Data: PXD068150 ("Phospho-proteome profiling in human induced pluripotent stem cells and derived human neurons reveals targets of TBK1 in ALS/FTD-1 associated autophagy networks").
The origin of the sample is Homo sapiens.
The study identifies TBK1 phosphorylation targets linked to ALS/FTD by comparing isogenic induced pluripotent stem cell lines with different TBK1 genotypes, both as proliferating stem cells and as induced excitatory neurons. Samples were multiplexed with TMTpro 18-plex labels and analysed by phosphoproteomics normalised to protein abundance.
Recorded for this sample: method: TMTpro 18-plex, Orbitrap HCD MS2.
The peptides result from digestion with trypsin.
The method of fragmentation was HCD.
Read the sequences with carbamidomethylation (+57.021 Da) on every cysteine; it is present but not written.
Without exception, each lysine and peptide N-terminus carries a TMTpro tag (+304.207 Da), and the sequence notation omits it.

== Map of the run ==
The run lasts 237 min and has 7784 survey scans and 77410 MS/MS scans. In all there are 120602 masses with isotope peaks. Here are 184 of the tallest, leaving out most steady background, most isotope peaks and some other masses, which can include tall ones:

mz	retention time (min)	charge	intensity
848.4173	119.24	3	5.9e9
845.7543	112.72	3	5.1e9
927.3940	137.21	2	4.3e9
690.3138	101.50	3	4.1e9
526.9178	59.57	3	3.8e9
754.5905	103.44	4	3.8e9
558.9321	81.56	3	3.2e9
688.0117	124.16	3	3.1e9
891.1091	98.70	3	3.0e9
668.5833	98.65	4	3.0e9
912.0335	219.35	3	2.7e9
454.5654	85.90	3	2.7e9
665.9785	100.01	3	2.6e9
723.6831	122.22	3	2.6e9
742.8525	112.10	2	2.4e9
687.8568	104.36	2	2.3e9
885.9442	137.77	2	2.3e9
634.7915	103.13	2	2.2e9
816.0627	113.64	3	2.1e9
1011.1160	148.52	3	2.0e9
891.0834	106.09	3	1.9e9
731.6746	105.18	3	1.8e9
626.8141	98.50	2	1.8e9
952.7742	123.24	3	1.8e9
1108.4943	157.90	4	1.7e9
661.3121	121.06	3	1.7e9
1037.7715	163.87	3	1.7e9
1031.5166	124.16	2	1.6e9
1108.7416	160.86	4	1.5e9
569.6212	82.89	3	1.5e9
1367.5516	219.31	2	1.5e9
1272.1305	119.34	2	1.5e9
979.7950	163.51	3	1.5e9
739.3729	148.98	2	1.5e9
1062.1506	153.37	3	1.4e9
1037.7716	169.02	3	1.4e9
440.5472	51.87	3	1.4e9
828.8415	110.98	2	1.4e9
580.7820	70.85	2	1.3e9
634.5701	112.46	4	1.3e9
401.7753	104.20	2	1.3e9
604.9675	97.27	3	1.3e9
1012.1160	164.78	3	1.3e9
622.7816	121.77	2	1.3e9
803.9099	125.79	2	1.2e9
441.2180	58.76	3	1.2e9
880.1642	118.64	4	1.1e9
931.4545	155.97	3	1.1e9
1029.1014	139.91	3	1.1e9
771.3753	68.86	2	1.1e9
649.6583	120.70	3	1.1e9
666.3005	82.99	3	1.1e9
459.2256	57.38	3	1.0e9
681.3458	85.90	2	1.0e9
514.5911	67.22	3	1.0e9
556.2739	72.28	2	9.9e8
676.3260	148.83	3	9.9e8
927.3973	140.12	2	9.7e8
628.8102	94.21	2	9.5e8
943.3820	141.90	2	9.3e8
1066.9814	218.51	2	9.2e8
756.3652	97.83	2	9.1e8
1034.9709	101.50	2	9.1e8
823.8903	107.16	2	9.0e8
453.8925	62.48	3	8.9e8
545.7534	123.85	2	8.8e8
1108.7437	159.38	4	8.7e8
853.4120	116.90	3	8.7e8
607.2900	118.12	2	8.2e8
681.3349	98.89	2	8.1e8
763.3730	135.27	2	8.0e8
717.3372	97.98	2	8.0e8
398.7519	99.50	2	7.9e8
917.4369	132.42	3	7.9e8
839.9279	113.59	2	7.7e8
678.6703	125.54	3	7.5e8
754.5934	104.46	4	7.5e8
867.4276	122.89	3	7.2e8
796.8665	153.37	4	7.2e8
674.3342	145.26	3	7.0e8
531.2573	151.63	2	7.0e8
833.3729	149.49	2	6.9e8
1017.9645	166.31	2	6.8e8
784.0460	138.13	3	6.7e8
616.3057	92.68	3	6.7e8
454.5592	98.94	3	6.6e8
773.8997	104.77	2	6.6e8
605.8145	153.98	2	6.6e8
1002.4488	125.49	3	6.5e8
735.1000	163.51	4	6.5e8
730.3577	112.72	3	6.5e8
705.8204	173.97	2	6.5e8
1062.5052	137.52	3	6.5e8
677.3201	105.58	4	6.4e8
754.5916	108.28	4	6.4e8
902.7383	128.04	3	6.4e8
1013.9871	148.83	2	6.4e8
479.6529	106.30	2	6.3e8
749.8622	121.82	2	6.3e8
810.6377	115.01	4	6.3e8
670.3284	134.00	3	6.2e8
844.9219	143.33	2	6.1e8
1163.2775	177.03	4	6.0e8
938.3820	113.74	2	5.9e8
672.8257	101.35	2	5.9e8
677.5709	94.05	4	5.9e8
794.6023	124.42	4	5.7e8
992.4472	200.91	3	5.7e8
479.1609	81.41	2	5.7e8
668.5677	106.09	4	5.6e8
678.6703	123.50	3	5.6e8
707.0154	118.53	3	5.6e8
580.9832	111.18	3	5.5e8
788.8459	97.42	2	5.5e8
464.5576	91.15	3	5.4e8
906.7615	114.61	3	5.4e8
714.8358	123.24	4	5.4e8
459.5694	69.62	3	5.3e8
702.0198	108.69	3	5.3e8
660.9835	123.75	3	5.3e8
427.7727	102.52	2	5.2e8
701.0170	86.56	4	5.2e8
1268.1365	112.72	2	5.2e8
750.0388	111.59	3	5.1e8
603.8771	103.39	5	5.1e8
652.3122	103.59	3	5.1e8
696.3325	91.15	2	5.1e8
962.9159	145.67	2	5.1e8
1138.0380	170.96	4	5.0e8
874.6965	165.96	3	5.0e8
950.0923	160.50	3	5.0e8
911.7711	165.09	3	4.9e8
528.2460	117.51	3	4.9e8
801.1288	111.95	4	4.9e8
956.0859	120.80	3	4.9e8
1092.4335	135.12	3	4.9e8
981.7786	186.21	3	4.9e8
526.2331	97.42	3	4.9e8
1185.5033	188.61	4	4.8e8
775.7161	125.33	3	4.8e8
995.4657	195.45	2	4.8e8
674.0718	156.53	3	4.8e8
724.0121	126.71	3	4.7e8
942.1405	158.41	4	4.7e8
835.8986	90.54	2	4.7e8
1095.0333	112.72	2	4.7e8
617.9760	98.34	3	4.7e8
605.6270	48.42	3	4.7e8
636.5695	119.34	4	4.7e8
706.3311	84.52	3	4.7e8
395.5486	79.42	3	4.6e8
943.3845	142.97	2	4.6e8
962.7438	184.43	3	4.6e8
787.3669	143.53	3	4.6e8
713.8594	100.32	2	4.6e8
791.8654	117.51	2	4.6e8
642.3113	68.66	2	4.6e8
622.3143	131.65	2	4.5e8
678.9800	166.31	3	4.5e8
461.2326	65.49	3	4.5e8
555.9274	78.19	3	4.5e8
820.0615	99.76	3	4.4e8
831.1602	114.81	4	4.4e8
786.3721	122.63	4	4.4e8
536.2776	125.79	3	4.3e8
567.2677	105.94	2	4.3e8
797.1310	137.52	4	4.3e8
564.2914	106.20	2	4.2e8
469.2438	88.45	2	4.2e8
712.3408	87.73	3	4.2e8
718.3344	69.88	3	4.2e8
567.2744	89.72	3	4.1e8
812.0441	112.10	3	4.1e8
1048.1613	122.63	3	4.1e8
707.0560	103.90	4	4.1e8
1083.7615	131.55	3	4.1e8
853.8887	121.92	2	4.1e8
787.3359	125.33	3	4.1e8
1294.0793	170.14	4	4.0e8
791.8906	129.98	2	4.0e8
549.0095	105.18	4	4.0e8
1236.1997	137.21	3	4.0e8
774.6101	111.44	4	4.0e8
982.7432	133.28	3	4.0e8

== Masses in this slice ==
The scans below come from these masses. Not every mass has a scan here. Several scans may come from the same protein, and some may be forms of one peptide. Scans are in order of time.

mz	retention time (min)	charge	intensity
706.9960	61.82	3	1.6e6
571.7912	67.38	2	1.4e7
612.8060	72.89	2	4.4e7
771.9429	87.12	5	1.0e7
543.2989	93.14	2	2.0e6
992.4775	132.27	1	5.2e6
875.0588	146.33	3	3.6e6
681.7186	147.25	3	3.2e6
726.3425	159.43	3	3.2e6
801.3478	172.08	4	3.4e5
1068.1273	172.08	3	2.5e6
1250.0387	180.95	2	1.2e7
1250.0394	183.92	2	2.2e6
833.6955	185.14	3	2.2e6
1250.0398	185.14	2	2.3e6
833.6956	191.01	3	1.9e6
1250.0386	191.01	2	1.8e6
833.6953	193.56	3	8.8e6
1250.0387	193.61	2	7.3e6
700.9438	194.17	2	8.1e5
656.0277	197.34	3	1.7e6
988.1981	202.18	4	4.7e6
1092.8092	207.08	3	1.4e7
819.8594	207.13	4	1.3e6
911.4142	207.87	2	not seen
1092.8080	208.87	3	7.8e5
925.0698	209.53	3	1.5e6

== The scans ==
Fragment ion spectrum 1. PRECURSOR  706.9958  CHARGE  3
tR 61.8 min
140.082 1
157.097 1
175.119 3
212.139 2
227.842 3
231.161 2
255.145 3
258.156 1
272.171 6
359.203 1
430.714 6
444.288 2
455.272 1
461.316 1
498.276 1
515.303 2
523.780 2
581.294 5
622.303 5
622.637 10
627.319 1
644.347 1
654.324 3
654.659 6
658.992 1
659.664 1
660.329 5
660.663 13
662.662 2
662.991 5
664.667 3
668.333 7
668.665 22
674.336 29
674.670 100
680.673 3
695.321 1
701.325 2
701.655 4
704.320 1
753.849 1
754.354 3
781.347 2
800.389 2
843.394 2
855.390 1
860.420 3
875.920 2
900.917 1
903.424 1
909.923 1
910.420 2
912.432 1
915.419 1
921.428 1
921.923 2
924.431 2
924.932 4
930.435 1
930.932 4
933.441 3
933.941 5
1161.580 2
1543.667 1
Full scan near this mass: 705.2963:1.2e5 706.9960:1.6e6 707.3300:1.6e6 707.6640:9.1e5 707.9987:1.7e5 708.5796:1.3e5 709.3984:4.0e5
First choice: RPS[Phospho]STSGSDSEESRPR - 0.30 or RPSS[Phospho]TSGSDSEESRPR - 0.20 or RPSSTSGS[Phospho]DSEESRPR - 0.15 or RPSSTS[Phospho]GSDSEESRPR - 0.15
Source protein: Tonsoku-like protein (TONSL, Q96HA7), if the peptide is right
Ions assigned (top candidate): {"y1": 175.119, "y2": 272.171, "y4": 515.303, "y4++": 258.156, "y5": 644.347, "y7": 860.420, "y7++": 430.714, "b1": 461.316, "b1++": 231.161, "y2-NH3": 255.145, "y4-NH3": 498.276, "y5-NH3": 627.319, "y7-NH3": 843.394, "b8-H3PO4++": 523.780, "b9-H3PO4": 1161.580, "b9-H3PO4++": 581.294, "b12-H3PO4++": 753.849, "parent-H3PO4+++": 674.336, "parent-NH3+++": 701.325, "parent-NH3+++ 13C": 701.655}

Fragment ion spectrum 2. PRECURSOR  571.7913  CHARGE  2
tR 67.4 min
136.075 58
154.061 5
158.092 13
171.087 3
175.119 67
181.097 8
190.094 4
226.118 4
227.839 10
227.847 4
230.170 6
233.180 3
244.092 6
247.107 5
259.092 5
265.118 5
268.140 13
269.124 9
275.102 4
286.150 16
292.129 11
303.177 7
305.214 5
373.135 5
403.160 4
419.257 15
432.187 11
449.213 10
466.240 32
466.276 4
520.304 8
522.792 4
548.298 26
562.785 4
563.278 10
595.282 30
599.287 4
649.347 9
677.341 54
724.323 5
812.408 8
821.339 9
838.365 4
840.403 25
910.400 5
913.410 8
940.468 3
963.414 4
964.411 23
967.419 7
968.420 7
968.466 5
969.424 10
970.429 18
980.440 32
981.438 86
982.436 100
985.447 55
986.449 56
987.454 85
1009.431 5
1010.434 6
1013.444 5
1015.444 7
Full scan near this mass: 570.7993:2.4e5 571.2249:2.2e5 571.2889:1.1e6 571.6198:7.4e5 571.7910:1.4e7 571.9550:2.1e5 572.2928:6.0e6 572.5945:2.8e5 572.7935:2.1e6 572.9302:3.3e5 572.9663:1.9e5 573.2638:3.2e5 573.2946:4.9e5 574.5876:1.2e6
First choice: NEEYGAR - 0.95
Source protein: MAX gene-associated protein (MGA, Q8IWI9)
Ions assigned: {"y1": 175.119, "y3": 303.177, "y4": 466.240, "y5": 595.282, "y6": 724.323, "b1": 419.257, "b2": 548.298, "b3": 677.341, "b4": 840.403, "b6": 968.466, "y1-NH3": 158.092, "y3-NH3": 286.150, "y4-NH3": 449.213, "a2": 520.304, "a3": 649.347, "a4": 812.408, "a6": 940.468, "parent-H2O++": 562.785, "parent-NH3++": 563.278, "int YGA": 292.129, "imm. Y": 136.075, "cleaved tag": 305.214}

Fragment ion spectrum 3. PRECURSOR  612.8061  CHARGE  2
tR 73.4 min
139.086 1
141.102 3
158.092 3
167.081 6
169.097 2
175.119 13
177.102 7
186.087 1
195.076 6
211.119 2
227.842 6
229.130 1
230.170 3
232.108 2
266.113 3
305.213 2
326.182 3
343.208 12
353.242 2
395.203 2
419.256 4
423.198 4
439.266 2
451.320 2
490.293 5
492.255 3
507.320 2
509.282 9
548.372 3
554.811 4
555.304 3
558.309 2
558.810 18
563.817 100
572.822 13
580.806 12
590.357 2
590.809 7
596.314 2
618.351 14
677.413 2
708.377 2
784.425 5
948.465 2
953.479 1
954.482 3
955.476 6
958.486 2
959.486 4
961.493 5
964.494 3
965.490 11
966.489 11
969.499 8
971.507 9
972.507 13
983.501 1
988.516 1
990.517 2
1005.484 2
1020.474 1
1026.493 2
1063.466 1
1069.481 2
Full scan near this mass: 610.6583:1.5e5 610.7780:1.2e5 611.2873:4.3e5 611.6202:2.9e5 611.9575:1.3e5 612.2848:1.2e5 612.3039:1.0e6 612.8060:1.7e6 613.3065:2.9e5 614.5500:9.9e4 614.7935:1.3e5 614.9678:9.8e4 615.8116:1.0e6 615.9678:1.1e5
First choice: NAQPS[Phospho]PAR - 0.98
Source protein: Phorbol-12-myristate-13-acetate-induced protein 1 (PMAIP1, Q13794)
Ions assigned: {"y1": 175.119, "y3": 343.208, "b1": 419.256, "b2": 490.293, "b3": 618.351, "y1-NH3": 158.092, "y2-NH3": 229.130, "y3-NH3": 326.182, "y5-H3PO4": 509.282, "y7-H3PO4": 708.377, "b5-H3PO4": 784.425, "a3": 590.357, "parent-H3PO4++": 563.817, "int PA-CO": 141.102, "int PA": 169.097, "cleaved tag": 305.213}

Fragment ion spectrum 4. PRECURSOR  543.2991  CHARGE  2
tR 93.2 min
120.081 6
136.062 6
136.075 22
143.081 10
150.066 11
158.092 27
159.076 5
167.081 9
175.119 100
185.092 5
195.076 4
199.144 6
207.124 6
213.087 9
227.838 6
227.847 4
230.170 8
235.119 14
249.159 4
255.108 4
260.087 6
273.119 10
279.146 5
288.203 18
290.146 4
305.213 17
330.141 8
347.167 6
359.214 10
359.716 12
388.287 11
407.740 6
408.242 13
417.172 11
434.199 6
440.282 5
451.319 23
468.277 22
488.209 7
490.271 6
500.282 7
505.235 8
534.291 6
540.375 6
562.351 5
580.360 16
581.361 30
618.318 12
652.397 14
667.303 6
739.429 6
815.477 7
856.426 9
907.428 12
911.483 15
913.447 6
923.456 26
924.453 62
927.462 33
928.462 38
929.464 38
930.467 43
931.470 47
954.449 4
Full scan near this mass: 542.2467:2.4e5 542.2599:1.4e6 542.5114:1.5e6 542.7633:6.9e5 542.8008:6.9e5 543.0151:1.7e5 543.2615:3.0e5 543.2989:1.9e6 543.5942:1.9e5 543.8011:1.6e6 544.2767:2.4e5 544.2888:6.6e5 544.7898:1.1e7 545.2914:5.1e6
First choice: YLASGDR - 0.99
Source protein: U3 small nucleolar RNA-interacting protein 2 (RRP9, O43818)
Ions assigned: {"y1": 175.119, "y2": 290.146, "y3": 347.167, "y4": 434.199, "y5": 505.235, "y6": 618.318, "b1": 468.277, "b2": 581.361, "b3": 652.397, "b4": 739.429, "b6": 911.483, "y1-NH3": 158.092, "y2-NH3": 273.119, "y3-NH3": 330.141, "y4-NH3": 417.172, "y5-NH3": 488.209, "a1": 440.282, "parent-H2O++": 534.291, "int SGD": 260.087, "imm. Y": 136.075, "cleaved tag": 305.213}

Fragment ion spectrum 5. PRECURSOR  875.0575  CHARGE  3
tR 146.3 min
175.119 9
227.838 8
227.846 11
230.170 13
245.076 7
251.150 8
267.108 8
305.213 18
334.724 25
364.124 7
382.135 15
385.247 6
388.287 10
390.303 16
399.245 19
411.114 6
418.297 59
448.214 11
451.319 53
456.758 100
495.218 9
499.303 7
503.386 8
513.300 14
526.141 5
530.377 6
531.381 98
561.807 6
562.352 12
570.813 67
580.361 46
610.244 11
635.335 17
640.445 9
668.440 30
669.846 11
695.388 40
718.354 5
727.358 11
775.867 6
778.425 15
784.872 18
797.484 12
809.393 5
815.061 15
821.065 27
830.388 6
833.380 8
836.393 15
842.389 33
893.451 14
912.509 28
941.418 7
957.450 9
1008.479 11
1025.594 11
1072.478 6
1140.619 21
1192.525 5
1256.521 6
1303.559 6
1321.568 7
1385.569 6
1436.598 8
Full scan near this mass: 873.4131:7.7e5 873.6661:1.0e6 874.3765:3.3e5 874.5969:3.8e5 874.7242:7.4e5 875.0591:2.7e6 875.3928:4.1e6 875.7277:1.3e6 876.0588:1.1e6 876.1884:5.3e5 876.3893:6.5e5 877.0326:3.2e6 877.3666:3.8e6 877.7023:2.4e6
First choice: LLHEDLDES[Phospho]DDDM[Oxidation]DEK - 0.99
Source protein: Arf-GAP with SH3 domain, ANK repeat and PH domain-containing protein 2 (ASAP2, O43150)
Ions assigned: {"y1": 451.319, "y2": 580.361, "y3": 695.388, "y5": 957.450, "y6": 1072.478, "b1": 418.297, "b2": 531.381, "b3": 668.440, "b3++": 334.724, "b4": 797.484, "b4++": 399.245, "b5": 912.509, "b5++": 456.758, "b6": 1025.594, "b6++": 513.300, "b7": 1140.619, "b7++": 570.813, "b8++": 635.335, "y2-H2O": 562.352, "y4-CH4SO": 778.425, "y5-CH4SO": 893.451, "y6-CH4SO": 1008.479, "y8-H3PO4": 1256.521, "y9-H3PO4": 1385.569, "b7-H2O++": 561.807, "b9-H3PO4++": 669.846, "b10-H3PO4++": 727.358, "b11-H3PO4++": 784.872, "a1": 390.303, "a2": 503.386, "a3": 640.445, "int ED": 245.076, "int LH": 251.150, "int HE": 267.108, "int HED-H2O": 364.124, "int HED": 382.135, "int LHED": 495.218, "cleaved tag": 305.213}

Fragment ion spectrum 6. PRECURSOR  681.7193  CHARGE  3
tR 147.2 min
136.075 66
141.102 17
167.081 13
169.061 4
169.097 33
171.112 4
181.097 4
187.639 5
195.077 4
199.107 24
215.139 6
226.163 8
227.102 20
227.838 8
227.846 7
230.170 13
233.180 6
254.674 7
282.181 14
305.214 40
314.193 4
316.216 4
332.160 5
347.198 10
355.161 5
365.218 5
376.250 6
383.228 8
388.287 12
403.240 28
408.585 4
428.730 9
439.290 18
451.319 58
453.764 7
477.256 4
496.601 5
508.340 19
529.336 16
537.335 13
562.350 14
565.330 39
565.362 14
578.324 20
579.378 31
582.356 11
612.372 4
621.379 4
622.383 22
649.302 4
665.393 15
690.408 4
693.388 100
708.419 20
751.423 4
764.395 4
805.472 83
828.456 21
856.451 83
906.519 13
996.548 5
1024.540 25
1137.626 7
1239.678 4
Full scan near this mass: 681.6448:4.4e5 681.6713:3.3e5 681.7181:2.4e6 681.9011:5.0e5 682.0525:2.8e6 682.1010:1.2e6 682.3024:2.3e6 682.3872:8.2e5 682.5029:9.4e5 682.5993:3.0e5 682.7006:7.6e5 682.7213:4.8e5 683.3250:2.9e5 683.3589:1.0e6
First choice: PYQYPALTPEQK - 0.99
Source protein: Fructose-bisphosphate aldolase A (ALDOA, P04075)
Ions assigned: {"y1": 451.319, "y1++": 226.163, "y2": 579.378, "y3": 708.419, "y4": 805.472, "y4++": 403.240, "y5": 906.519, "y5++": 453.764, "b2": 565.330, "b3": 693.388, "b4": 856.451, "b6": 1024.540, "b7": 1137.626, "y2-NH3": 562.350, "y3-H2O": 690.408, "a2": 537.335, "a3": 665.393, "a4": 828.456, "a6": 996.548, "int PA-CO": 141.102, "int PA": 169.097, "int TP-CO": 171.112, "int TP-H2O": 181.097, "int TP": 199.107, "int LT": 215.139, "int PE": 227.102, "int PAL": 282.181, "int YPA": 332.160, "int PEQ": 355.161, "int PALT": 383.228, "imm. Y": 136.075, "cleaved tag": 305.214}

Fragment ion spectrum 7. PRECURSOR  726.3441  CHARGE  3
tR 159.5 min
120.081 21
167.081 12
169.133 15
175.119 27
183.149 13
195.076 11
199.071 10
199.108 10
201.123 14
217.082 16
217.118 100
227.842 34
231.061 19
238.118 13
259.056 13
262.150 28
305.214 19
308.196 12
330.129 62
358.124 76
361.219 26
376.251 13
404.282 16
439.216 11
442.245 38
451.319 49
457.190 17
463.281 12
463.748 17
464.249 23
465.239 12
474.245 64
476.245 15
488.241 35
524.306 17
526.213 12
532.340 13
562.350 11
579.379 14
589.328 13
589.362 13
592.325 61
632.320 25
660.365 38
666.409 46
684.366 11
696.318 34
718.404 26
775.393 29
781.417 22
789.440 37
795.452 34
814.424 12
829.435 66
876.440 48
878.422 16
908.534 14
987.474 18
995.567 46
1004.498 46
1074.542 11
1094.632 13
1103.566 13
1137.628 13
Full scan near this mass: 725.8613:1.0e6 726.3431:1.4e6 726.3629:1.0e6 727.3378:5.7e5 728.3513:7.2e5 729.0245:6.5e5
First choice: M[Oxidation]EDIS[Phospho]PVQTDALDSVR isolated at M+1 - 0.99
Source protein: MAX gene-associated protein (MGA, Q8IWI9)
Ions assigned: {"y1": 175.119, "y3": 361.219, "y4": 476.245, "y5": 589.328, "y6": 660.365, "y7": 775.393, "y8": 876.440, "y9": 1004.498, "y10": 1103.566, "b3": 696.318, "y9-NH3": 987.474, "b3-CH4SO": 632.320, "b5-H3PO4": 878.422, "b7-H3PO4": 1074.542, "cleaved tag": 305.214}

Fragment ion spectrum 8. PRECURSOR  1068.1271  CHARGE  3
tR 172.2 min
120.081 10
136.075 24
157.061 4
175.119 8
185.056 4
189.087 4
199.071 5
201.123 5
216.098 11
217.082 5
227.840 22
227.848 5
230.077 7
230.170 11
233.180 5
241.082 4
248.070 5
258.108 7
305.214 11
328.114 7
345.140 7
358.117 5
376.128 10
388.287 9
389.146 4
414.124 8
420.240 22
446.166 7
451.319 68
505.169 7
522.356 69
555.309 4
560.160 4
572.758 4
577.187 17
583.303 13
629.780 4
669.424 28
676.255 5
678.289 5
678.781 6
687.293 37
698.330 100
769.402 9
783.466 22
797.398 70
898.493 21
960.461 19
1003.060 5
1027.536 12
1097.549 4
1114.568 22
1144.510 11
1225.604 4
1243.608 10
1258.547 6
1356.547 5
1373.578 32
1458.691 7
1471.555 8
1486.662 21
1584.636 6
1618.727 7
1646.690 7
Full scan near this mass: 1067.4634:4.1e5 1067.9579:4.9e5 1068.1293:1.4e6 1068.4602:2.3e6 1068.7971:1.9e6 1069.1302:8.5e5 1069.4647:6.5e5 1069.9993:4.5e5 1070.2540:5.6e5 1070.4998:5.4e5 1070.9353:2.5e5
First choice: DYDVYS[Phospho]DNDICSQESEDNFAK - 0.99
Source protein: Zinc finger CCCH domain-containing protein 8 (ZC3H8, Q8N5P1)
Ions assigned: {"y1": 451.319, "y2": 522.356, "y3": 669.424, "y4": 783.466, "y5": 898.493, "y6": 1027.536, "y7": 1114.568, "y8": 1243.608, "y10": 1458.691, "y11": 1618.727, "b1": 420.240, "b2": 583.303, "b3": 698.330, "b4": 797.398, "b5": 960.461, "b9": 1471.555, "b10": 1584.636, "y7-NH3": 1097.549, "y8-H2O": 1225.604, "b7-H3PO4": 1144.510, "b8-H3PO4": 1258.547, "b9-H3PO4": 1373.578, "b10-H3PO4": 1486.662, "b11-H3PO4": 1646.690, "a2": 555.309, "a4": 769.402, "int ES-CO": 189.087, "int ES-H2O": 199.071, "int SQ": 216.098, "int ES": 217.082, "int DN": 230.077, "int CS": 248.070, "int QE": 258.108, "int SQE": 345.140, "int CSQ-H2O": 358.117, "int CSQ": 376.128, "int DIC": 389.146, "int CSQE": 505.169, "imm. F": 120.081, "imm. Y": 136.075, "cleaved tag": 305.214}

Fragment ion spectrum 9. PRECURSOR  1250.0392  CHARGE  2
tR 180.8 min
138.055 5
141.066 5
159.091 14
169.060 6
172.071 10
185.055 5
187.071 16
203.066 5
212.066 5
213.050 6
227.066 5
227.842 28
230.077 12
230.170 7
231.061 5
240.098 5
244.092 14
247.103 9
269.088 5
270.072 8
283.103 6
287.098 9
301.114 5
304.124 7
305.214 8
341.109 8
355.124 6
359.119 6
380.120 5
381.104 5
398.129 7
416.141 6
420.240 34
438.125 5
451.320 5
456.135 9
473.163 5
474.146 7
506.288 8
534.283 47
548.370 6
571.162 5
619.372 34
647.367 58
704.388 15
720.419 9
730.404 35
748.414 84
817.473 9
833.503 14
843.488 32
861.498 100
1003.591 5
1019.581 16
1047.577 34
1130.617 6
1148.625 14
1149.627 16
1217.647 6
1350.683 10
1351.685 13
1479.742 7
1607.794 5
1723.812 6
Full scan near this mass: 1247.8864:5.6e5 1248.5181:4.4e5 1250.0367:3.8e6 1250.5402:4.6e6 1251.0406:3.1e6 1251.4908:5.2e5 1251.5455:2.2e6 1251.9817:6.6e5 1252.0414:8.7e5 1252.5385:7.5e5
First choice: DNLTLWTSDQ[Deamidated]QDDDGGEGNN - 0.80 or DNLTLWTSDQQ[Deamidated]DDDGGEGNN - 0.15
Source protein: 14-3-3 protein gamma (YWHAG, P61981)
Ions assigned (top candidate): {"y2": 247.103, "y3": 304.124, "b1": 420.240, "b2": 534.283, "b3": 647.367, "b4": 748.414, "b5": 861.498, "b6": 1047.577, "b7": 1148.625, "b9": 1350.683, "b11": 1607.794, "y2-NH3": 230.077, "y3-NH3": 287.098, "y4-NH3": 416.141, "y5-NH3": 473.163, "b4-H2O": 730.404, "b5-H2O": 843.488, "b7-H2O": 1130.617, "b8-H2O": 1217.647, "a2": 506.288, "a3": 619.372, "a4": 720.419, "a5": 833.503, "a6": 1019.581, "int GE-H2O": 169.060, "int GN": 172.071, "int SD-H2O": 185.055, "int GE": 187.071, "int SD": 203.066, "int DD": 231.061, "int QD": 244.092, "int EGN-H2O": 283.103, "int EGN": 301.114, "int QDD": 359.119, "int QDDD": 474.146, "imm. W": 159.091, "cleaved tag": 305.214, "b7 13C": 1149.627, "b9 13C": 1351.685}

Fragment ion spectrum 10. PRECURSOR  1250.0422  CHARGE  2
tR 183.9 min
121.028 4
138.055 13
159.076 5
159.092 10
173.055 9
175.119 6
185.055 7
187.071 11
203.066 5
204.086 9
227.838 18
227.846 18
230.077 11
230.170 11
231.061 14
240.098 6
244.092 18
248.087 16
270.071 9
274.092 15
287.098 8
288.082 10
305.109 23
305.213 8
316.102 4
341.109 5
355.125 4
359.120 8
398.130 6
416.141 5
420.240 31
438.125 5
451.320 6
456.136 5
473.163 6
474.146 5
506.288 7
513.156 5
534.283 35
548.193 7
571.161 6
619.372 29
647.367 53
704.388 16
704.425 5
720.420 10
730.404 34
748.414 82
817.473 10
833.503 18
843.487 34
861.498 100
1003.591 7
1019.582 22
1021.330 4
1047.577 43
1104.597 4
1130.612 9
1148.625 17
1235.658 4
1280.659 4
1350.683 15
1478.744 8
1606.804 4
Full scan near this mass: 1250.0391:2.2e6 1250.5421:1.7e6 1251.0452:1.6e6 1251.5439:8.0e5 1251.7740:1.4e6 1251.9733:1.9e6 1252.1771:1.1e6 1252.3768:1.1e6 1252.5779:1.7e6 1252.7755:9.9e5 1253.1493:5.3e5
First choice: DNLTLWTSDQQDDDGGEGNN[Deamidated] - 0.75 or DNLTLWTSDQQDDDGGEGN[Deamidated]N - 0.25
Source protein: 14-3-3 protein gamma (YWHAG, P61981)
Ions assigned (top candidate): {"y2": 248.087, "y3": 305.109, "y6": 548.193, "y10": 1021.330, "b1": 420.240, "b2": 534.283, "b3": 647.367, "b4": 748.414, "b5": 861.498, "b6": 1047.577, "b7": 1148.625, "b8": 1235.658, "b9": 1350.683, "b10": 1478.744, "b11": 1606.804, "y2-H2O": 230.077, "y2-NH3": 231.061, "y3-H2O": 287.098, "y3-NH3": 288.082, "y4-H2O": 416.141, "y5-H2O": 473.163, "y5-NH3": 474.146, "b4-H2O": 730.404, "b5-H2O": 843.487, "b7-H2O": 1130.612, "a2": 506.288, "a3": 619.372, "a4": 720.420, "a5": 833.503, "a6": 1019.582, "int GE-CO": 159.076, "int DG": 173.055, "int SD-H2O": 185.055, "int GE": 187.071, "int SD": 203.066, "int DQ": 244.092, "int QDD": 359.120, "imm. W": 159.092, "cleaved tag": 305.213}

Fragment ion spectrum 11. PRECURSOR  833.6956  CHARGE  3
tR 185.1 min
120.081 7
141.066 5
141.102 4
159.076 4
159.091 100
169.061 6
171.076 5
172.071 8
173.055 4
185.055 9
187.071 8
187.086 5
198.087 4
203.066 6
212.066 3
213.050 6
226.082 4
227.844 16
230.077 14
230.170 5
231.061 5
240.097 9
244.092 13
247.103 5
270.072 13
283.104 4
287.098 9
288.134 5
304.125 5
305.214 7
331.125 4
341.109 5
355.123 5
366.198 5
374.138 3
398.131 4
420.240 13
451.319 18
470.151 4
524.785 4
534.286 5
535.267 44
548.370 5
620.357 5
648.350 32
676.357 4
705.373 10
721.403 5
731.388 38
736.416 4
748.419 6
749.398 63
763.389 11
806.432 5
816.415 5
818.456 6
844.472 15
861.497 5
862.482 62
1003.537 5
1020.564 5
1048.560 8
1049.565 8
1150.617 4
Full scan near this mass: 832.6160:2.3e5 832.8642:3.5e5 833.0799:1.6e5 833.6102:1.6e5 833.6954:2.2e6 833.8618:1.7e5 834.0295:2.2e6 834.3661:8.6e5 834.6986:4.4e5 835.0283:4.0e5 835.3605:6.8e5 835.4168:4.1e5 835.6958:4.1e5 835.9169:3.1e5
First choice: DN[Deamidated]LTLWTSDQQDDDGGEGNN - 0.90
Source protein: 14-3-3 protein gamma (YWHAG, P61981)
Ions assigned: {"y2": 247.103, "y3": 304.125, "b1": 420.240, "b2": 535.267, "b3": 648.350, "b4": 749.398, "b5": 862.482, "b6": 1048.560, "y2-NH3": 230.077, "y3-NH3": 287.098, "b4-H2O": 731.388, "b5-H2O": 844.472, "a3": 620.357, "a4": 721.403, "a6": 1020.564, "int GE-CO": 159.076, "int GE-H2O": 169.061, "int GN": 172.071, "int DG": 173.055, "int SD-H2O": 185.055, "int GE": 187.071, "int SD": 203.066, "int DD": 231.061, "int DQ": 244.092, "int WT": 288.134, "int SDQ": 331.125, "imm. W": 159.091, "cleaved tag": 305.214, "b6 13C": 1049.565}

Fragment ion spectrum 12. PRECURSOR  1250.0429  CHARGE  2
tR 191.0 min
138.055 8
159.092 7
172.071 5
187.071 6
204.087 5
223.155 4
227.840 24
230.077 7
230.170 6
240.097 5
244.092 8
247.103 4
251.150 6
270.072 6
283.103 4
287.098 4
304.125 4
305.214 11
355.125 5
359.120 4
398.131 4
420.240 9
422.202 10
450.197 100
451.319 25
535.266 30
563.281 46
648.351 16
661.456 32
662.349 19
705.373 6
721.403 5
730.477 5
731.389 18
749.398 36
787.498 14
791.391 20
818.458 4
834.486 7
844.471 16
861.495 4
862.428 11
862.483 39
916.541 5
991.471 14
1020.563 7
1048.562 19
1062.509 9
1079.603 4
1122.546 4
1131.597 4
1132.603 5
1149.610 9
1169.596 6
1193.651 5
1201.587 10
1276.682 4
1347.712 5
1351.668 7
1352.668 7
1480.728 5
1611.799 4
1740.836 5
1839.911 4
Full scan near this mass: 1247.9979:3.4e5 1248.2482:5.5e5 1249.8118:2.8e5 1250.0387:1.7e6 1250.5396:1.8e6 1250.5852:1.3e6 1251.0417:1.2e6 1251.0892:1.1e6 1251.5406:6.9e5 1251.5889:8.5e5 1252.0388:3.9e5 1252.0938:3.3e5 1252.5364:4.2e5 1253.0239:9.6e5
The same neutral mass as scan 11, in a different charge state, but 6 min later. The peaks in common include scan 11's b1, b2, b3, b4, b5, b6, y2 and y3.
First choice: DN[Deamidated]LTLWTSDQQDDDGGEGNN - 0.99
Source protein: 14-3-3 protein gamma (YWHAG, P61981)
Ions assigned: {"y2": 247.103, "y3": 304.125, "b1": 420.240, "b2": 535.266, "b3": 648.351, "b4": 749.398, "b5": 862.483, "b6": 1048.562, "b7": 1149.610, "b9": 1351.668, "y2-NH3": 230.077, "y3-NH3": 287.098, "b4-H2O": 731.389, "b5-H2O": 844.471, "b7-H2O": 1131.597, "a4": 721.403, "a5": 834.486, "a6": 1020.563, "int GGE": 244.092, "int QDD": 359.120, "imm. W": 159.092, "cleaved tag": 305.214, "b7-H2O 13C": 1132.603, "b9 13C": 1352.668}

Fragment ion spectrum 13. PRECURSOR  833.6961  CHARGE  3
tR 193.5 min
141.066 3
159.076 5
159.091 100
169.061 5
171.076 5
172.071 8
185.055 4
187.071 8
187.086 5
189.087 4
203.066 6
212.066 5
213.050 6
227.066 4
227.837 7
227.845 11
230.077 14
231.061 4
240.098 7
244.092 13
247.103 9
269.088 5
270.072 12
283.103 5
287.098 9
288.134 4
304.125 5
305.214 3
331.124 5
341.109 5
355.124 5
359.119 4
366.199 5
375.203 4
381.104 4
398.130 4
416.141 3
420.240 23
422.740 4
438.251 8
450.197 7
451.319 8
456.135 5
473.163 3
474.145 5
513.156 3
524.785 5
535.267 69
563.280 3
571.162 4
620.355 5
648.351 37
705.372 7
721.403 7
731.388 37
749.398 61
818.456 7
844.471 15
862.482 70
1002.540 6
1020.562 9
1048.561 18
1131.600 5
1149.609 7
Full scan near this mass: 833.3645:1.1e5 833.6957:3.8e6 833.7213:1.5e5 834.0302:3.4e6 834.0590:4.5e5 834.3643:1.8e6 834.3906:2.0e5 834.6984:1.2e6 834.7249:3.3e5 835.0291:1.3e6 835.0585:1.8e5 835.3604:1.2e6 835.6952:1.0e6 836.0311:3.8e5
Same precursor as scan 11, but 8 min later. The peaks in common include that scan's b1, b2, b3, b4, b5, b6, y2 and y3.
First choice: DN[Deamidated]LTLWTSDQQDDDGGEGNN - 0.90
Source protein: 14-3-3 protein gamma (YWHAG, P61981)
Ions assigned: {"y2": 247.103, "y3": 304.125, "b1": 420.240, "b2": 535.267, "b3": 648.351, "b4": 749.398, "b5": 862.482, "b6": 1048.561, "b7": 1149.609, "y2-NH3": 230.077, "y3-NH3": 287.098, "y4-NH3": 416.141, "y5-NH3": 473.163, "b4-H2O": 731.388, "b5-H2O": 844.471, "b7-H2O": 1131.600, "a3": 620.355, "a4": 721.403, "a6": 1020.562, "int GE-CO": 159.076, "int GE-H2O": 169.061, "int TS-H2O": 171.076, "int GN": 172.071, "int SD-H2O": 185.055, "int GE": 187.071, "int TS": 189.087, "int SD": 203.066, "int DD": 231.061, "int DQ": 244.092, "int WT": 288.134, "int SDQ": 331.124, "int QDD": 359.119, "int QDDD": 474.145, "imm. W": 159.091, "cleaved tag": 305.214}

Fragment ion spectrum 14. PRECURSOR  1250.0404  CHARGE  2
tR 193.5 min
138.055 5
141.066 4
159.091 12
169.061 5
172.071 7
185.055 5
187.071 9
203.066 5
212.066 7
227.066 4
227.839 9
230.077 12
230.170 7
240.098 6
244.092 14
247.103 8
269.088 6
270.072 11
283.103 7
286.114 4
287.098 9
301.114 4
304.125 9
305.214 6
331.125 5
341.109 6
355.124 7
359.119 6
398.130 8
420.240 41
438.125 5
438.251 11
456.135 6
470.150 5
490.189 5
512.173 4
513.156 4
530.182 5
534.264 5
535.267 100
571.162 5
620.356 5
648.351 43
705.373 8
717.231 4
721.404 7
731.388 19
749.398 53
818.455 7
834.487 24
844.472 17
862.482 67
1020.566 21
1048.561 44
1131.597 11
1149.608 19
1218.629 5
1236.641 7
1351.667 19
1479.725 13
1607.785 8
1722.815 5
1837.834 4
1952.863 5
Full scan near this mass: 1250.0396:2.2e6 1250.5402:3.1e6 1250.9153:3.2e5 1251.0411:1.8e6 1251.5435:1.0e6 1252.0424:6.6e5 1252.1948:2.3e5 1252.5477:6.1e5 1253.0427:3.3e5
The same neutral mass as scan 13, in a different charge state and at about the same time. Shared peaks include scan 13's b2, b3, b4, b5, b6, b7, y2 and y3.
First choice: DN[Deamidated]LTLWTSDQQDDDGGEGNN - 0.99
Source protein: 14-3-3 protein gamma (YWHAG, P61981)
Ions assigned: {"y2": 247.103, "y3": 304.125, "y5": 490.189, "b1": 420.240, "b2": 535.267, "b3": 648.351, "b4": 749.398, "b5": 862.482, "b6": 1048.561, "b7": 1149.608, "b8": 1236.641, "b9": 1351.667, "b10": 1479.725, "b11": 1607.785, "b12": 1722.815, "b13": 1837.834, "b14": 1952.863, "y2-NH3": 230.077, "y3-H2O": 286.114, "y3-NH3": 287.098, "y6-NH3": 530.182, "b4-H2O": 731.388, "b5-H2O": 844.472, "b7-H2O": 1131.597, "b8-H2O": 1218.629, "a3": 620.356, "a4": 721.404, "a5": 834.487, "a6": 1020.566, "int GE-H2O": 169.061, "int GN": 172.071, "int SD-H2O": 185.055, "int GE": 187.071, "int SD": 203.066, "int DQ": 244.092, "int EGN-H2O": 283.103, "int EGN": 301.114, "int SDQ": 331.125, "int QDD": 359.119, "imm. W": 159.091, "cleaved tag": 305.214}

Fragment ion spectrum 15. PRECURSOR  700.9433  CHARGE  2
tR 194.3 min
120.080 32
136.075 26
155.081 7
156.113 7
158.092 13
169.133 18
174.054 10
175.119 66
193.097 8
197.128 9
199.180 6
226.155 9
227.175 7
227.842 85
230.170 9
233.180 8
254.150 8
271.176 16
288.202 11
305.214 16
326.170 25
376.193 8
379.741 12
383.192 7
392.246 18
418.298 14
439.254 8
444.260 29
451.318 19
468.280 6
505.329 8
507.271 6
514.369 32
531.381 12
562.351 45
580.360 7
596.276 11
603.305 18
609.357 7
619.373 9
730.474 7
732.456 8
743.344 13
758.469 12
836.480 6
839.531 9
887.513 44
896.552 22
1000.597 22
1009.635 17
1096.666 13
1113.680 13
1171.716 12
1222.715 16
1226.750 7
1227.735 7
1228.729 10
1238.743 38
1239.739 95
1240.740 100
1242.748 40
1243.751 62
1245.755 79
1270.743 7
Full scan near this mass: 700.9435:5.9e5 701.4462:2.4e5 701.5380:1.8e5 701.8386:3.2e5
First choice: SLGPVELLLR - 0.99
Source protein: Serine/threonine-protein kinase N1 (PKN1, Q16512)
Ions assigned: {"y1": 175.119, "y2": 288.202, "y4": 514.369, "y7": 839.531, "y8": 896.552, "y9": 1009.635, "b1": 392.246, "b2": 505.329, "b3": 562.351, "b5": 758.469, "b6": 887.513, "b7": 1000.597, "b8": 1113.680, "y1-NH3": 158.092, "y2-NH3": 271.176, "a5": 730.474, "int GPV": 254.150, "int PVE": 326.170, "int GPVE": 383.192, "int PVEL": 439.254, "cleaved tag": 305.214}

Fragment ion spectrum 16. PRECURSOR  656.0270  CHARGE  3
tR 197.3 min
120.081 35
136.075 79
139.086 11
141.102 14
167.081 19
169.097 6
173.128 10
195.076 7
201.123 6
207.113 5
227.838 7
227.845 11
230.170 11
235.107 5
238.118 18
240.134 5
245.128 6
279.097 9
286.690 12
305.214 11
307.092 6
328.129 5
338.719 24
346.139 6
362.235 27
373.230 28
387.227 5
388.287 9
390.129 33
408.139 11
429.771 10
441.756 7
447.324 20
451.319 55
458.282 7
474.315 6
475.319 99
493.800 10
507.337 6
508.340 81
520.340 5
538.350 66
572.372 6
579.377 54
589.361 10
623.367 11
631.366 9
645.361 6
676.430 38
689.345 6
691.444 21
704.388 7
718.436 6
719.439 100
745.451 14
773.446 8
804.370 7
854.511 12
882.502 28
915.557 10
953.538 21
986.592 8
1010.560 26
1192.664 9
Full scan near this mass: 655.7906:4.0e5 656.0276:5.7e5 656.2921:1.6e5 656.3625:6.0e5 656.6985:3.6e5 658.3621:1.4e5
First choice: GLPFYAGLS[Phospho]PAGK - 0.99
Source protein: MAX gene-associated protein (MGA, Q8IWI9)
Ions assigned: {"y1": 451.319, "y2": 508.340, "y3": 579.377, "y4": 676.430, "y4++": 338.719, "b1": 362.235, "b2": 475.319, "b3": 572.372, "b4": 719.439, "b5": 882.502, "b6": 953.538, "b7": 1010.560, "y5-H3PO4": 745.451, "y5-H3PO4++": 373.230, "y6-H3PO4++": 429.771, "y7-H3PO4": 915.557, "y7-H3PO4++": 458.282, "y8-H3PO4": 986.592, "y8-H3PO4++": 493.800, "y10-NH3++": 689.345, "b9-H3PO4": 1192.664, "a2": 447.324, "a4": 691.444, "a5": 854.511, "parent-H3PO4+++": 623.367, "int PA-CO": 141.102, "int PA": 169.097, "int YA-CO": 207.113, "int YA": 235.107, "int PF": 245.128, "imm. F": 120.081, "imm. Y": 136.075, "cleaved tag": 305.214}

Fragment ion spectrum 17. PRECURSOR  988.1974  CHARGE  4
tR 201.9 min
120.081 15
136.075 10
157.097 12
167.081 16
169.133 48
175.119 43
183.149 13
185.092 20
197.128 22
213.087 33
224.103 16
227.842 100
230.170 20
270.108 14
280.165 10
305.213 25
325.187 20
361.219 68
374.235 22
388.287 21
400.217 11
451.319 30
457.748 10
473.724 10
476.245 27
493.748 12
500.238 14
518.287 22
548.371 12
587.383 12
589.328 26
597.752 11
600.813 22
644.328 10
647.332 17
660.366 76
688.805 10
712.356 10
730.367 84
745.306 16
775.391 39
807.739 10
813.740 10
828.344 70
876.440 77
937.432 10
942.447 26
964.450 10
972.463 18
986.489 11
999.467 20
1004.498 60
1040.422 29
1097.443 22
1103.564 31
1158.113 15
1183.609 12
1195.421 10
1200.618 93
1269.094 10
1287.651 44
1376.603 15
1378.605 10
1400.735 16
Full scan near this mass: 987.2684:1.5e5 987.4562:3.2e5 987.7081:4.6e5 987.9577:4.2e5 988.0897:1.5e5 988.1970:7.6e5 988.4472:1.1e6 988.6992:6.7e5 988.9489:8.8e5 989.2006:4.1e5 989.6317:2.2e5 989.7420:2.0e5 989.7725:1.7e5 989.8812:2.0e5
First choice: S[Phospho]GSET[Phospho]PDGPLS[Phospho]PGKM[Oxidation]EDISPVQTDALDSVR - 0.80 or SGS[Phospho]ET[Phospho]PDGPLS[Phospho]PGKM[Oxidation]EDISPVQTDALDSVR - 0.15
Source protein: MAX gene-associated protein (MGA, Q8IWI9)
Ions assigned (top candidate): {"y1": 175.119, "y3": 361.219, "y4": 476.245, "y5": 589.328, "y6": 660.366, "y7": 775.391, "y8": 876.440, "y9": 1004.498, "y10": 1103.564, "y11": 1200.618, "y11++": 600.813, "y12": 1287.651, "y12++": 644.328, "y13": 1400.735, "b4": 745.306, "b8": 1195.421, "y9-H2O": 986.489, "y9-H2O++": 493.748, "b3-H3PO4": 518.287, "b4-H3PO4": 647.332, "b5-H3PO4": 828.344, "b7-H3PO4": 1040.422, "b8-H3PO4": 1097.443, "int SP-CO": 157.097, "int SP-H2O": 167.081, "int PV-CO": 169.133, "int SP": 185.092, "int PV": 197.128, "int PD": 213.087, "int PDG": 270.108, "int PVQ": 325.187, "int PGK": 587.383, "cleaved tag": 305.213}

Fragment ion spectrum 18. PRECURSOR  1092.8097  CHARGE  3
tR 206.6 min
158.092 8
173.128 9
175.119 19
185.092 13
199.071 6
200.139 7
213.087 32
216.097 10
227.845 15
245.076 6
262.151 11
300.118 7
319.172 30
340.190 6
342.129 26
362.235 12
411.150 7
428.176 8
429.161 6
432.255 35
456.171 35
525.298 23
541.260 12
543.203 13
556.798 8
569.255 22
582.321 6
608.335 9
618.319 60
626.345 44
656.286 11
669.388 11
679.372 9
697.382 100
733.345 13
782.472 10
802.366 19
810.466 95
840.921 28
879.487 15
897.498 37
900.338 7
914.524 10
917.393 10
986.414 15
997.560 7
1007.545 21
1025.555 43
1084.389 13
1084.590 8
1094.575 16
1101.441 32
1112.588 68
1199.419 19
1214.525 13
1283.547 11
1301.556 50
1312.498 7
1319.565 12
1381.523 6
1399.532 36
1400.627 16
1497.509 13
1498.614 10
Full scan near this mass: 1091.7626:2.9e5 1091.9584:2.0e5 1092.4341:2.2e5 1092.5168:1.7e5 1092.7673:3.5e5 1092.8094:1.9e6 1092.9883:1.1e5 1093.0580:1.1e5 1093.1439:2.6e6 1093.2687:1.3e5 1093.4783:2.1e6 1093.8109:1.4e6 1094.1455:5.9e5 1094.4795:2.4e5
First choice: GYTALSQSPDENLVSLDS[Phospho]DS[Phospho]DGELGSR - 0.99
Source protein: Protein FAM219B (FAM219B, Q5XKK7)
Ions assigned: {"y1": 175.119, "y2": 262.151, "y3": 319.172, "y4": 432.255, "y6": 618.319, "y7": 733.345, "y8": 900.338, "y13": 1497.509, "b1": 362.235, "b2": 525.298, "b3": 626.345, "b4": 697.382, "b5": 810.466, "b6": 897.498, "b7": 1025.555, "b8": 1112.588, "y1-NH3": 158.092, "y8-H3PO4": 802.366, "y9-H3PO4": 917.393, "y10-H3PO4": 1084.389, "y11-H3PO4": 1199.419, "y12-H3PO4": 1312.498, "y13-H3PO4": 1399.532, "y14-H3PO4": 1498.614, "b3-H2O": 608.335, "b4-H2O": 679.372, "b6-H2O": 879.487, "b7-H2O": 1007.545, "b8-H2O": 1094.575, "a4": 669.388, "a5": 782.472, "a7": 997.560, "a8": 1084.590, "int SP": 185.092, "int PD": 213.087, "int SQ": 216.097, "int DE": 245.076, "int SPD": 300.118, "int PDE": 342.129, "int QSPD": 428.176, "int SPDE": 429.161, "int PDEN": 456.171, "int PDENL": 569.255}

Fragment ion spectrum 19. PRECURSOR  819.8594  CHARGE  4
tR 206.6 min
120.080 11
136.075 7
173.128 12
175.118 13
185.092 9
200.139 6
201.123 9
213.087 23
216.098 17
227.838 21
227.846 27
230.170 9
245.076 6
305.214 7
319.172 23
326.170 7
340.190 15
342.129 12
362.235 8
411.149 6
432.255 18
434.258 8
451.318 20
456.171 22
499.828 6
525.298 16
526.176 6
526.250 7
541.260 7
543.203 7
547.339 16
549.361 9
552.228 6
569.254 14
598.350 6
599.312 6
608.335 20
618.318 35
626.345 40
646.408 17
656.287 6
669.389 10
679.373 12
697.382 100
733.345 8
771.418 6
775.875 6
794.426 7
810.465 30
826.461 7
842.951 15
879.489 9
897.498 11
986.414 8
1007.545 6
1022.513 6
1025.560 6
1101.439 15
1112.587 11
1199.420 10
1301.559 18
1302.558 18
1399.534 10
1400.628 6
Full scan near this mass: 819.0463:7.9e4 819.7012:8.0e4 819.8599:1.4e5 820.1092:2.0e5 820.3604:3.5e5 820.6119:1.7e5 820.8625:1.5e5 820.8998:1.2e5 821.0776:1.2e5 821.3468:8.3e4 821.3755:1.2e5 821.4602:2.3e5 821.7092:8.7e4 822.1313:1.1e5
Same neutral mass as scan 18, in a different charge state and at about the same time. The peaks in common include scan 18's b6, b7, b8, y1, y3, y4, y6 and y7.
First choice: GYTALSQSPDENLVSLDS[Phospho]DS[Phospho]DGELGSR - 0.80 or GYTALSQSPDENLVS[Phospho]LDS[Phospho]DSDGELGSR - 0.10 or GYTALSQSPDENLVS[Phospho]LDSDS[Phospho]DGELGSR - 0.05
Source protein: Protein FAM219B (FAM219B, Q5XKK7)
Ions assigned (top candidate): {"y1": 175.118, "y3": 319.172, "y4": 432.255, "y6": 618.318, "y7": 733.345, "b1": 362.235, "b2": 525.298, "b3": 626.345, "b4": 697.382, "b5": 810.465, "b6": 897.498, "b7": 1025.560, "b8": 1112.587, "y11-H3PO4": 1199.420, "y13-H3PO4": 1399.534, "b3-H2O": 608.335, "b4-H2O": 679.373, "b6-H2O": 879.489, "b7-H2O": 1007.545, "a3": 598.350, "a4": 669.389, "int LS-CO": 173.128, "int SP": 185.092, "int LS": 201.123, "int PD": 213.087, "int SQ": 216.098, "int DE": 245.076, "int PDE": 342.129, "int PDEN": 456.171, "int PDENL": 569.254, "imm. Y": 136.075, "cleaved tag": 305.214}

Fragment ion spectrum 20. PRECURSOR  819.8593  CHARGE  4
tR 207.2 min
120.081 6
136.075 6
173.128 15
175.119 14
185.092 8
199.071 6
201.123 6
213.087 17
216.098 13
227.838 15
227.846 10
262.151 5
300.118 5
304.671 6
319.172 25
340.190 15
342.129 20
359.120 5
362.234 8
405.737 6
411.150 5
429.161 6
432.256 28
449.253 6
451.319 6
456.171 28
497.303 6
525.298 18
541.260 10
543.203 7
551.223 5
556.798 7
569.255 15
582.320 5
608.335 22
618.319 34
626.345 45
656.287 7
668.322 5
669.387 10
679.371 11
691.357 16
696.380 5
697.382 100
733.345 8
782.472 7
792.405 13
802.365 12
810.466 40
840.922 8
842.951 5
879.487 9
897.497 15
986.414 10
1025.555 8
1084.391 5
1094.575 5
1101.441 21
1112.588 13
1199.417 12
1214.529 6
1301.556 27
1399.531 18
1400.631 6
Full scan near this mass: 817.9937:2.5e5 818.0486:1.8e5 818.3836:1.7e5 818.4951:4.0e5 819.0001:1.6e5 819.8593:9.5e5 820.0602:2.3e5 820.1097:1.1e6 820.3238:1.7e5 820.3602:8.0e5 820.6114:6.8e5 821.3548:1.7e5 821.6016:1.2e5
The same neutral mass as scan 18, at another charge. Recurring here: scan 18's b7, b8, y1, y2, y3, y4, y6 and y7.
First choice: GYTALSQSPDENLVSLDS[Phospho]DS[Phospho]DGELGSR - 0.98
Source protein: Protein FAM219B (FAM219B, Q5XKK7)
Ions assigned: {"y1": 175.119, "y2": 262.151, "y3": 319.172, "y4": 432.256, "y6": 618.319, "y7": 733.345, "b1": 362.234, "b2": 525.298, "b3": 626.345, "b4": 697.382, "b5": 810.466, "b6": 897.497, "b7": 1025.555, "b8": 1112.588, "y8-H3PO4": 802.365, "y10-H3PO4": 1084.391, "y11-H3PO4": 1199.417, "y13-H3PO4": 1399.531, "b3-H2O": 608.335, "b4-H2O": 679.371, "b6-H2O": 879.487, "b8-H2O": 1094.575, "a2": 497.303, "a4": 669.387, "a5": 782.472, "int LS-CO": 173.128, "int SP": 185.092, "int LS": 201.123, "int PD": 213.087, "int SQ": 216.098, "int SPD": 300.118, "int PDE": 342.129, "int DEN": 359.120, "int SPDE": 429.161, "int PDEN": 456.171, "int PDENL": 569.255, "int PDENLV": 668.322, "imm. Y": 136.075}

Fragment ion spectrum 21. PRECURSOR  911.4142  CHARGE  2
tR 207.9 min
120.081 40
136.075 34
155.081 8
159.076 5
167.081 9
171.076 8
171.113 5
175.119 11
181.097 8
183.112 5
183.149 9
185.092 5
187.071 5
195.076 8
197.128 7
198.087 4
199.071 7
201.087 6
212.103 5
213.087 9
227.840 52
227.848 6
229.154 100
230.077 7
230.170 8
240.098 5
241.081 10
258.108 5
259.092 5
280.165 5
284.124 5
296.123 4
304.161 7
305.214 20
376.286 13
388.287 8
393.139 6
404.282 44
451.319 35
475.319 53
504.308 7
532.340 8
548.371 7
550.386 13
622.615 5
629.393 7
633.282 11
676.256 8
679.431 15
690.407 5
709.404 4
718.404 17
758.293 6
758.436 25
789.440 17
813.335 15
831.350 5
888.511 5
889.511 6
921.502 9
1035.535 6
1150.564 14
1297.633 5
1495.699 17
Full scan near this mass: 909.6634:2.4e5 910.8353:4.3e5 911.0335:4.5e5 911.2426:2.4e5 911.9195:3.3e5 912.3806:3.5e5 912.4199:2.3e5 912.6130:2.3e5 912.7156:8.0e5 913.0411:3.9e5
First choice: VAPGEYNDFS[Phospho]EPL - 0.90
Source protein: Zinc finger CCHC domain-containing protein 12 (ZCCHC12, Q6PEW1)
Ions assigned: {"y2": 229.154, "b1": 404.282, "b2": 475.319, "b4": 629.393, "b5": 758.436, "b6": 921.502, "b7": 1035.535, "b8": 1150.564, "b9": 1297.633, "b11-H3PO4": 1495.699, "a1": 376.286, "int PG": 155.081, "int GE-CO": 159.076, "int GE": 187.071, "int ND": 230.077, "int PGE": 284.124, "int YND": 393.139, "int PGEYND": 676.256, "imm. F": 120.081, "imm. Y": 136.075, "cleaved tag": 305.214}

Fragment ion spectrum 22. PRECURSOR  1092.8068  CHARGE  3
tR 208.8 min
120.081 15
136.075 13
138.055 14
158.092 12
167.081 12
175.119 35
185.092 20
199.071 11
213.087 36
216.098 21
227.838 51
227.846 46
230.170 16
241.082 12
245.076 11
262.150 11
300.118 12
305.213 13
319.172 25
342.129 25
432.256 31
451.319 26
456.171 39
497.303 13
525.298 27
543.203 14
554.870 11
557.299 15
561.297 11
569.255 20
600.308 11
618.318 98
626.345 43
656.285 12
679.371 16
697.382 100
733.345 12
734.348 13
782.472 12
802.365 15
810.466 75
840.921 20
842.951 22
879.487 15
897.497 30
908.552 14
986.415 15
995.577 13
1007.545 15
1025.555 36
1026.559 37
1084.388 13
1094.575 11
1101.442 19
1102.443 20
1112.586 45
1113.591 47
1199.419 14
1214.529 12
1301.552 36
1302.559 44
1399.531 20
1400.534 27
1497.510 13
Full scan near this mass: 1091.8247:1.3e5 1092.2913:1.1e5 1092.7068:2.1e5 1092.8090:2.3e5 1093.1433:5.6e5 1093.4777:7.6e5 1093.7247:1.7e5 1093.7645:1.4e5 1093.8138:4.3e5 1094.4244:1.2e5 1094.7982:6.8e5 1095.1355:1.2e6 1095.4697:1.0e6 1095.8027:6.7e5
The same precursor as scan 18, but 2 min later. Shared peaks include that scan's b8, y1, y2, y3, y4, y6, y7 and y13.
First choice: GYTALSQSPDENLVSLDS[Phospho]DS[Phospho]DGELGSR - 0.99
Source protein: Protein FAM219B (FAM219B, Q5XKK7)
Ions assigned: {"y1": 175.119, "y2": 262.150, "y3": 319.172, "y4": 432.256, "y5": 561.297, "y6": 618.318, "y7": 733.345, "y13": 1497.510, "b2": 525.298, "b3": 626.345, "b4": 697.382, "b5": 810.466, "b6": 897.497, "b7": 1025.555, "b8": 1112.586, "y1-NH3": 158.092, "y6-H2O": 600.308, "y8-H3PO4": 802.365, "y10-H3PO4": 1084.388, "y11-H3PO4": 1199.419, "y13-H3PO4": 1399.531, "b4-H2O": 679.371, "b6-H2O": 879.487, "b7-H2O": 1007.545, "b8-H2O": 1094.575, "a2": 497.303, "a5": 782.472, "int SP-H2O": 167.081, "int SP": 185.092, "int PD": 213.087, "int SQ": 216.098, "int DE": 245.076, "int SPD": 300.118, "int PDE": 342.129, "int PDEN": 456.171, "int PDENL": 569.255, "imm. Y": 136.075, "cleaved tag": 305.213, "b7 13C": 1026.559, "b8 13C": 1113.591, "y13-H3PO4 13C": 1400.534}

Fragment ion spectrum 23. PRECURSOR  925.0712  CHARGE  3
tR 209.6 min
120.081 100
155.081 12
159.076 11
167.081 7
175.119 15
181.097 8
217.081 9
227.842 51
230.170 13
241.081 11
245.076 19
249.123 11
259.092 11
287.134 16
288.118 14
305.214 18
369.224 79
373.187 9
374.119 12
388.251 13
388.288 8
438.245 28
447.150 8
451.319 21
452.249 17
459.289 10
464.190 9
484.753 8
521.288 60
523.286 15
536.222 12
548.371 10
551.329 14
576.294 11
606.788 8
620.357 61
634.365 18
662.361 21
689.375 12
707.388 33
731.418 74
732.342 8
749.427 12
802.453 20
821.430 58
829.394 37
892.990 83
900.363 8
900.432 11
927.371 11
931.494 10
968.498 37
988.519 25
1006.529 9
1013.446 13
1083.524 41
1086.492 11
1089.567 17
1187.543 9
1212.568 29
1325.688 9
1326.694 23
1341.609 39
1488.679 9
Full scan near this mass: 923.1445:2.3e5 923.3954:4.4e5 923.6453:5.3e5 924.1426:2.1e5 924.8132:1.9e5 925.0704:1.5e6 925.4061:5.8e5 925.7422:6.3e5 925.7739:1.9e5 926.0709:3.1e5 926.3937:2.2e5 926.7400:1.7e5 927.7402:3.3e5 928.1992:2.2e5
First choice: TDVSNFDEEFTGEAPT[Phospho]LS[Phospho]PPR - 0.99
Source protein: Serine/threonine-protein kinase N1 (PKN1, Q16512)
Ions assigned: {"y1": 175.119, "y3": 369.224, "y4": 536.222, "y7": 927.371, "y7++": 464.190, "b2": 521.288, "b3": 620.357, "b4": 707.388, "b5": 821.430, "b6": 968.498, "b7": 1083.524, "b8": 1212.568, "b9": 1341.609, "b10": 1488.679, "y4-H3PO4": 438.245, "y5-H3PO4": 551.329, "y6-H3PO4": 732.342, "y7-H3PO4": 829.394, "y8-H3PO4": 900.432, "y10-H3PO4": 1086.492, "y11-H3PO4": 1187.543, "b4-H2O": 689.375, "int TG": 159.076, "int DE-CO": 217.081, "int EE-H2O": 241.081, "int DE": 245.076, "int FT": 249.123, "int EE": 259.092, "int TGE": 288.118, "int DEE": 374.119, "imm. F": 120.081, "cleaved tag": 305.214}

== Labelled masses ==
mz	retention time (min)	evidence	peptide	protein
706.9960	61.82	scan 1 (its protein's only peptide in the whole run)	RPS[Phospho]STSGSDSEESRPR (only a guess)	TONSL, if the peptide is right (rests on one peptide)
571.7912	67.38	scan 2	NEEYGAR	MGA
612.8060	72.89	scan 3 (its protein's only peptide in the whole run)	NAQPS[Phospho]PAR	PMAIP1 (rests on one peptide)
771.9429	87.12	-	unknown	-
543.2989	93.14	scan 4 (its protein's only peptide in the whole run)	YLASGDR	RRP9 (rests on one peptide)
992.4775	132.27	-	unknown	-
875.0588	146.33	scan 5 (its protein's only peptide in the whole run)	LLHEDLDES[Phospho]DDDM[Oxidation]DEK	ASAP2 (rests on one peptide)
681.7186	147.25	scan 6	PYQYPALTPEQK	ALDOA
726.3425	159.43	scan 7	M[Oxidation]EDIS[Phospho]PVQTDALDSVR isolated at M+1	MGA
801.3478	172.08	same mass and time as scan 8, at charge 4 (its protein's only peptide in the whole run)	DYDVYS[Phospho]DNDICSQESEDNFAK	ZC3H8 (rests on one peptide)
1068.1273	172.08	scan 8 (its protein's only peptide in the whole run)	DYDVYS[Phospho]DNDICSQESEDNFAK	ZC3H8 (rests on one peptide)
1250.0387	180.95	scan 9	DNLTLWTSDQ[Deamidated]QDDDGGEGNN (site uncertain)	YWHAG
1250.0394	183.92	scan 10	DNLTLWTSDQQDDDGGEGNN[Deamidated] (site uncertain)	YWHAG
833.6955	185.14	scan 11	DN[Deamidated]LTLWTSDQQDDDGGEGNN	YWHAG
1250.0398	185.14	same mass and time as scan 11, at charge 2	DN[Deamidated]LTLWTSDQQDDDGGEGNN	YWHAG
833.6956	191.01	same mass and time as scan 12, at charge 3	DN[Deamidated]LTLWTSDQQDDDGGEGNN	YWHAG
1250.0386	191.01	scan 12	DN[Deamidated]LTLWTSDQQDDDGGEGNN	YWHAG
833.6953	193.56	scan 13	DN[Deamidated]LTLWTSDQQDDDGGEGNN	YWHAG
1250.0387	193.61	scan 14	DN[Deamidated]LTLWTSDQQDDDGGEGNN	YWHAG
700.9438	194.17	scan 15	SLGPVELLLR	PKN1
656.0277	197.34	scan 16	GLPFYAGLS[Phospho]PAGK	MGA
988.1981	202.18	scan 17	S[Phospho]GSET[Phospho]PDGPLS[Phospho]PGKM[Oxidation]EDISPVQTDALDSVR (site uncertain)	MGA
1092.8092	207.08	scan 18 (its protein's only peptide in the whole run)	GYTALSQSPDENLVSLDS[Phospho]DS[Phospho]DGELGSR	FAM219B (rests on one peptide)
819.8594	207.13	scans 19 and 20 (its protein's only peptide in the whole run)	GYTALSQSPDENLVSLDS[Phospho]DS[Phospho]DGELGSR	FAM219B (rests on one peptide)
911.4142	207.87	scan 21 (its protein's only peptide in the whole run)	VAPGEYNDFS[Phospho]EPL	ZCCHC12 (rests on one peptide)
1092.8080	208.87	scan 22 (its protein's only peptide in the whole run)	GYTALSQSPDENLVSLDS[Phospho]DS[Phospho]DGELGSR	FAM219B (rests on one peptide)
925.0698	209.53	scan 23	TDVSNFDEEFTGEAPT[Phospho]LS[Phospho]PPR	PKN1

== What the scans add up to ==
- Scans 2, 7, 16 and 17: 4 peptides of MAX gene-associated protein (MGA, Q8IWI9). These scans cover residues 1412-1441, 1449-1461 and 2066-2072 of its 3065 residues.
- Scans 15 and 23: 2 peptides of Serine/threonine-protein kinase N1 (PKN1, Q16512). These scans cover residues 69-78 and 899-919 of its 942 residues.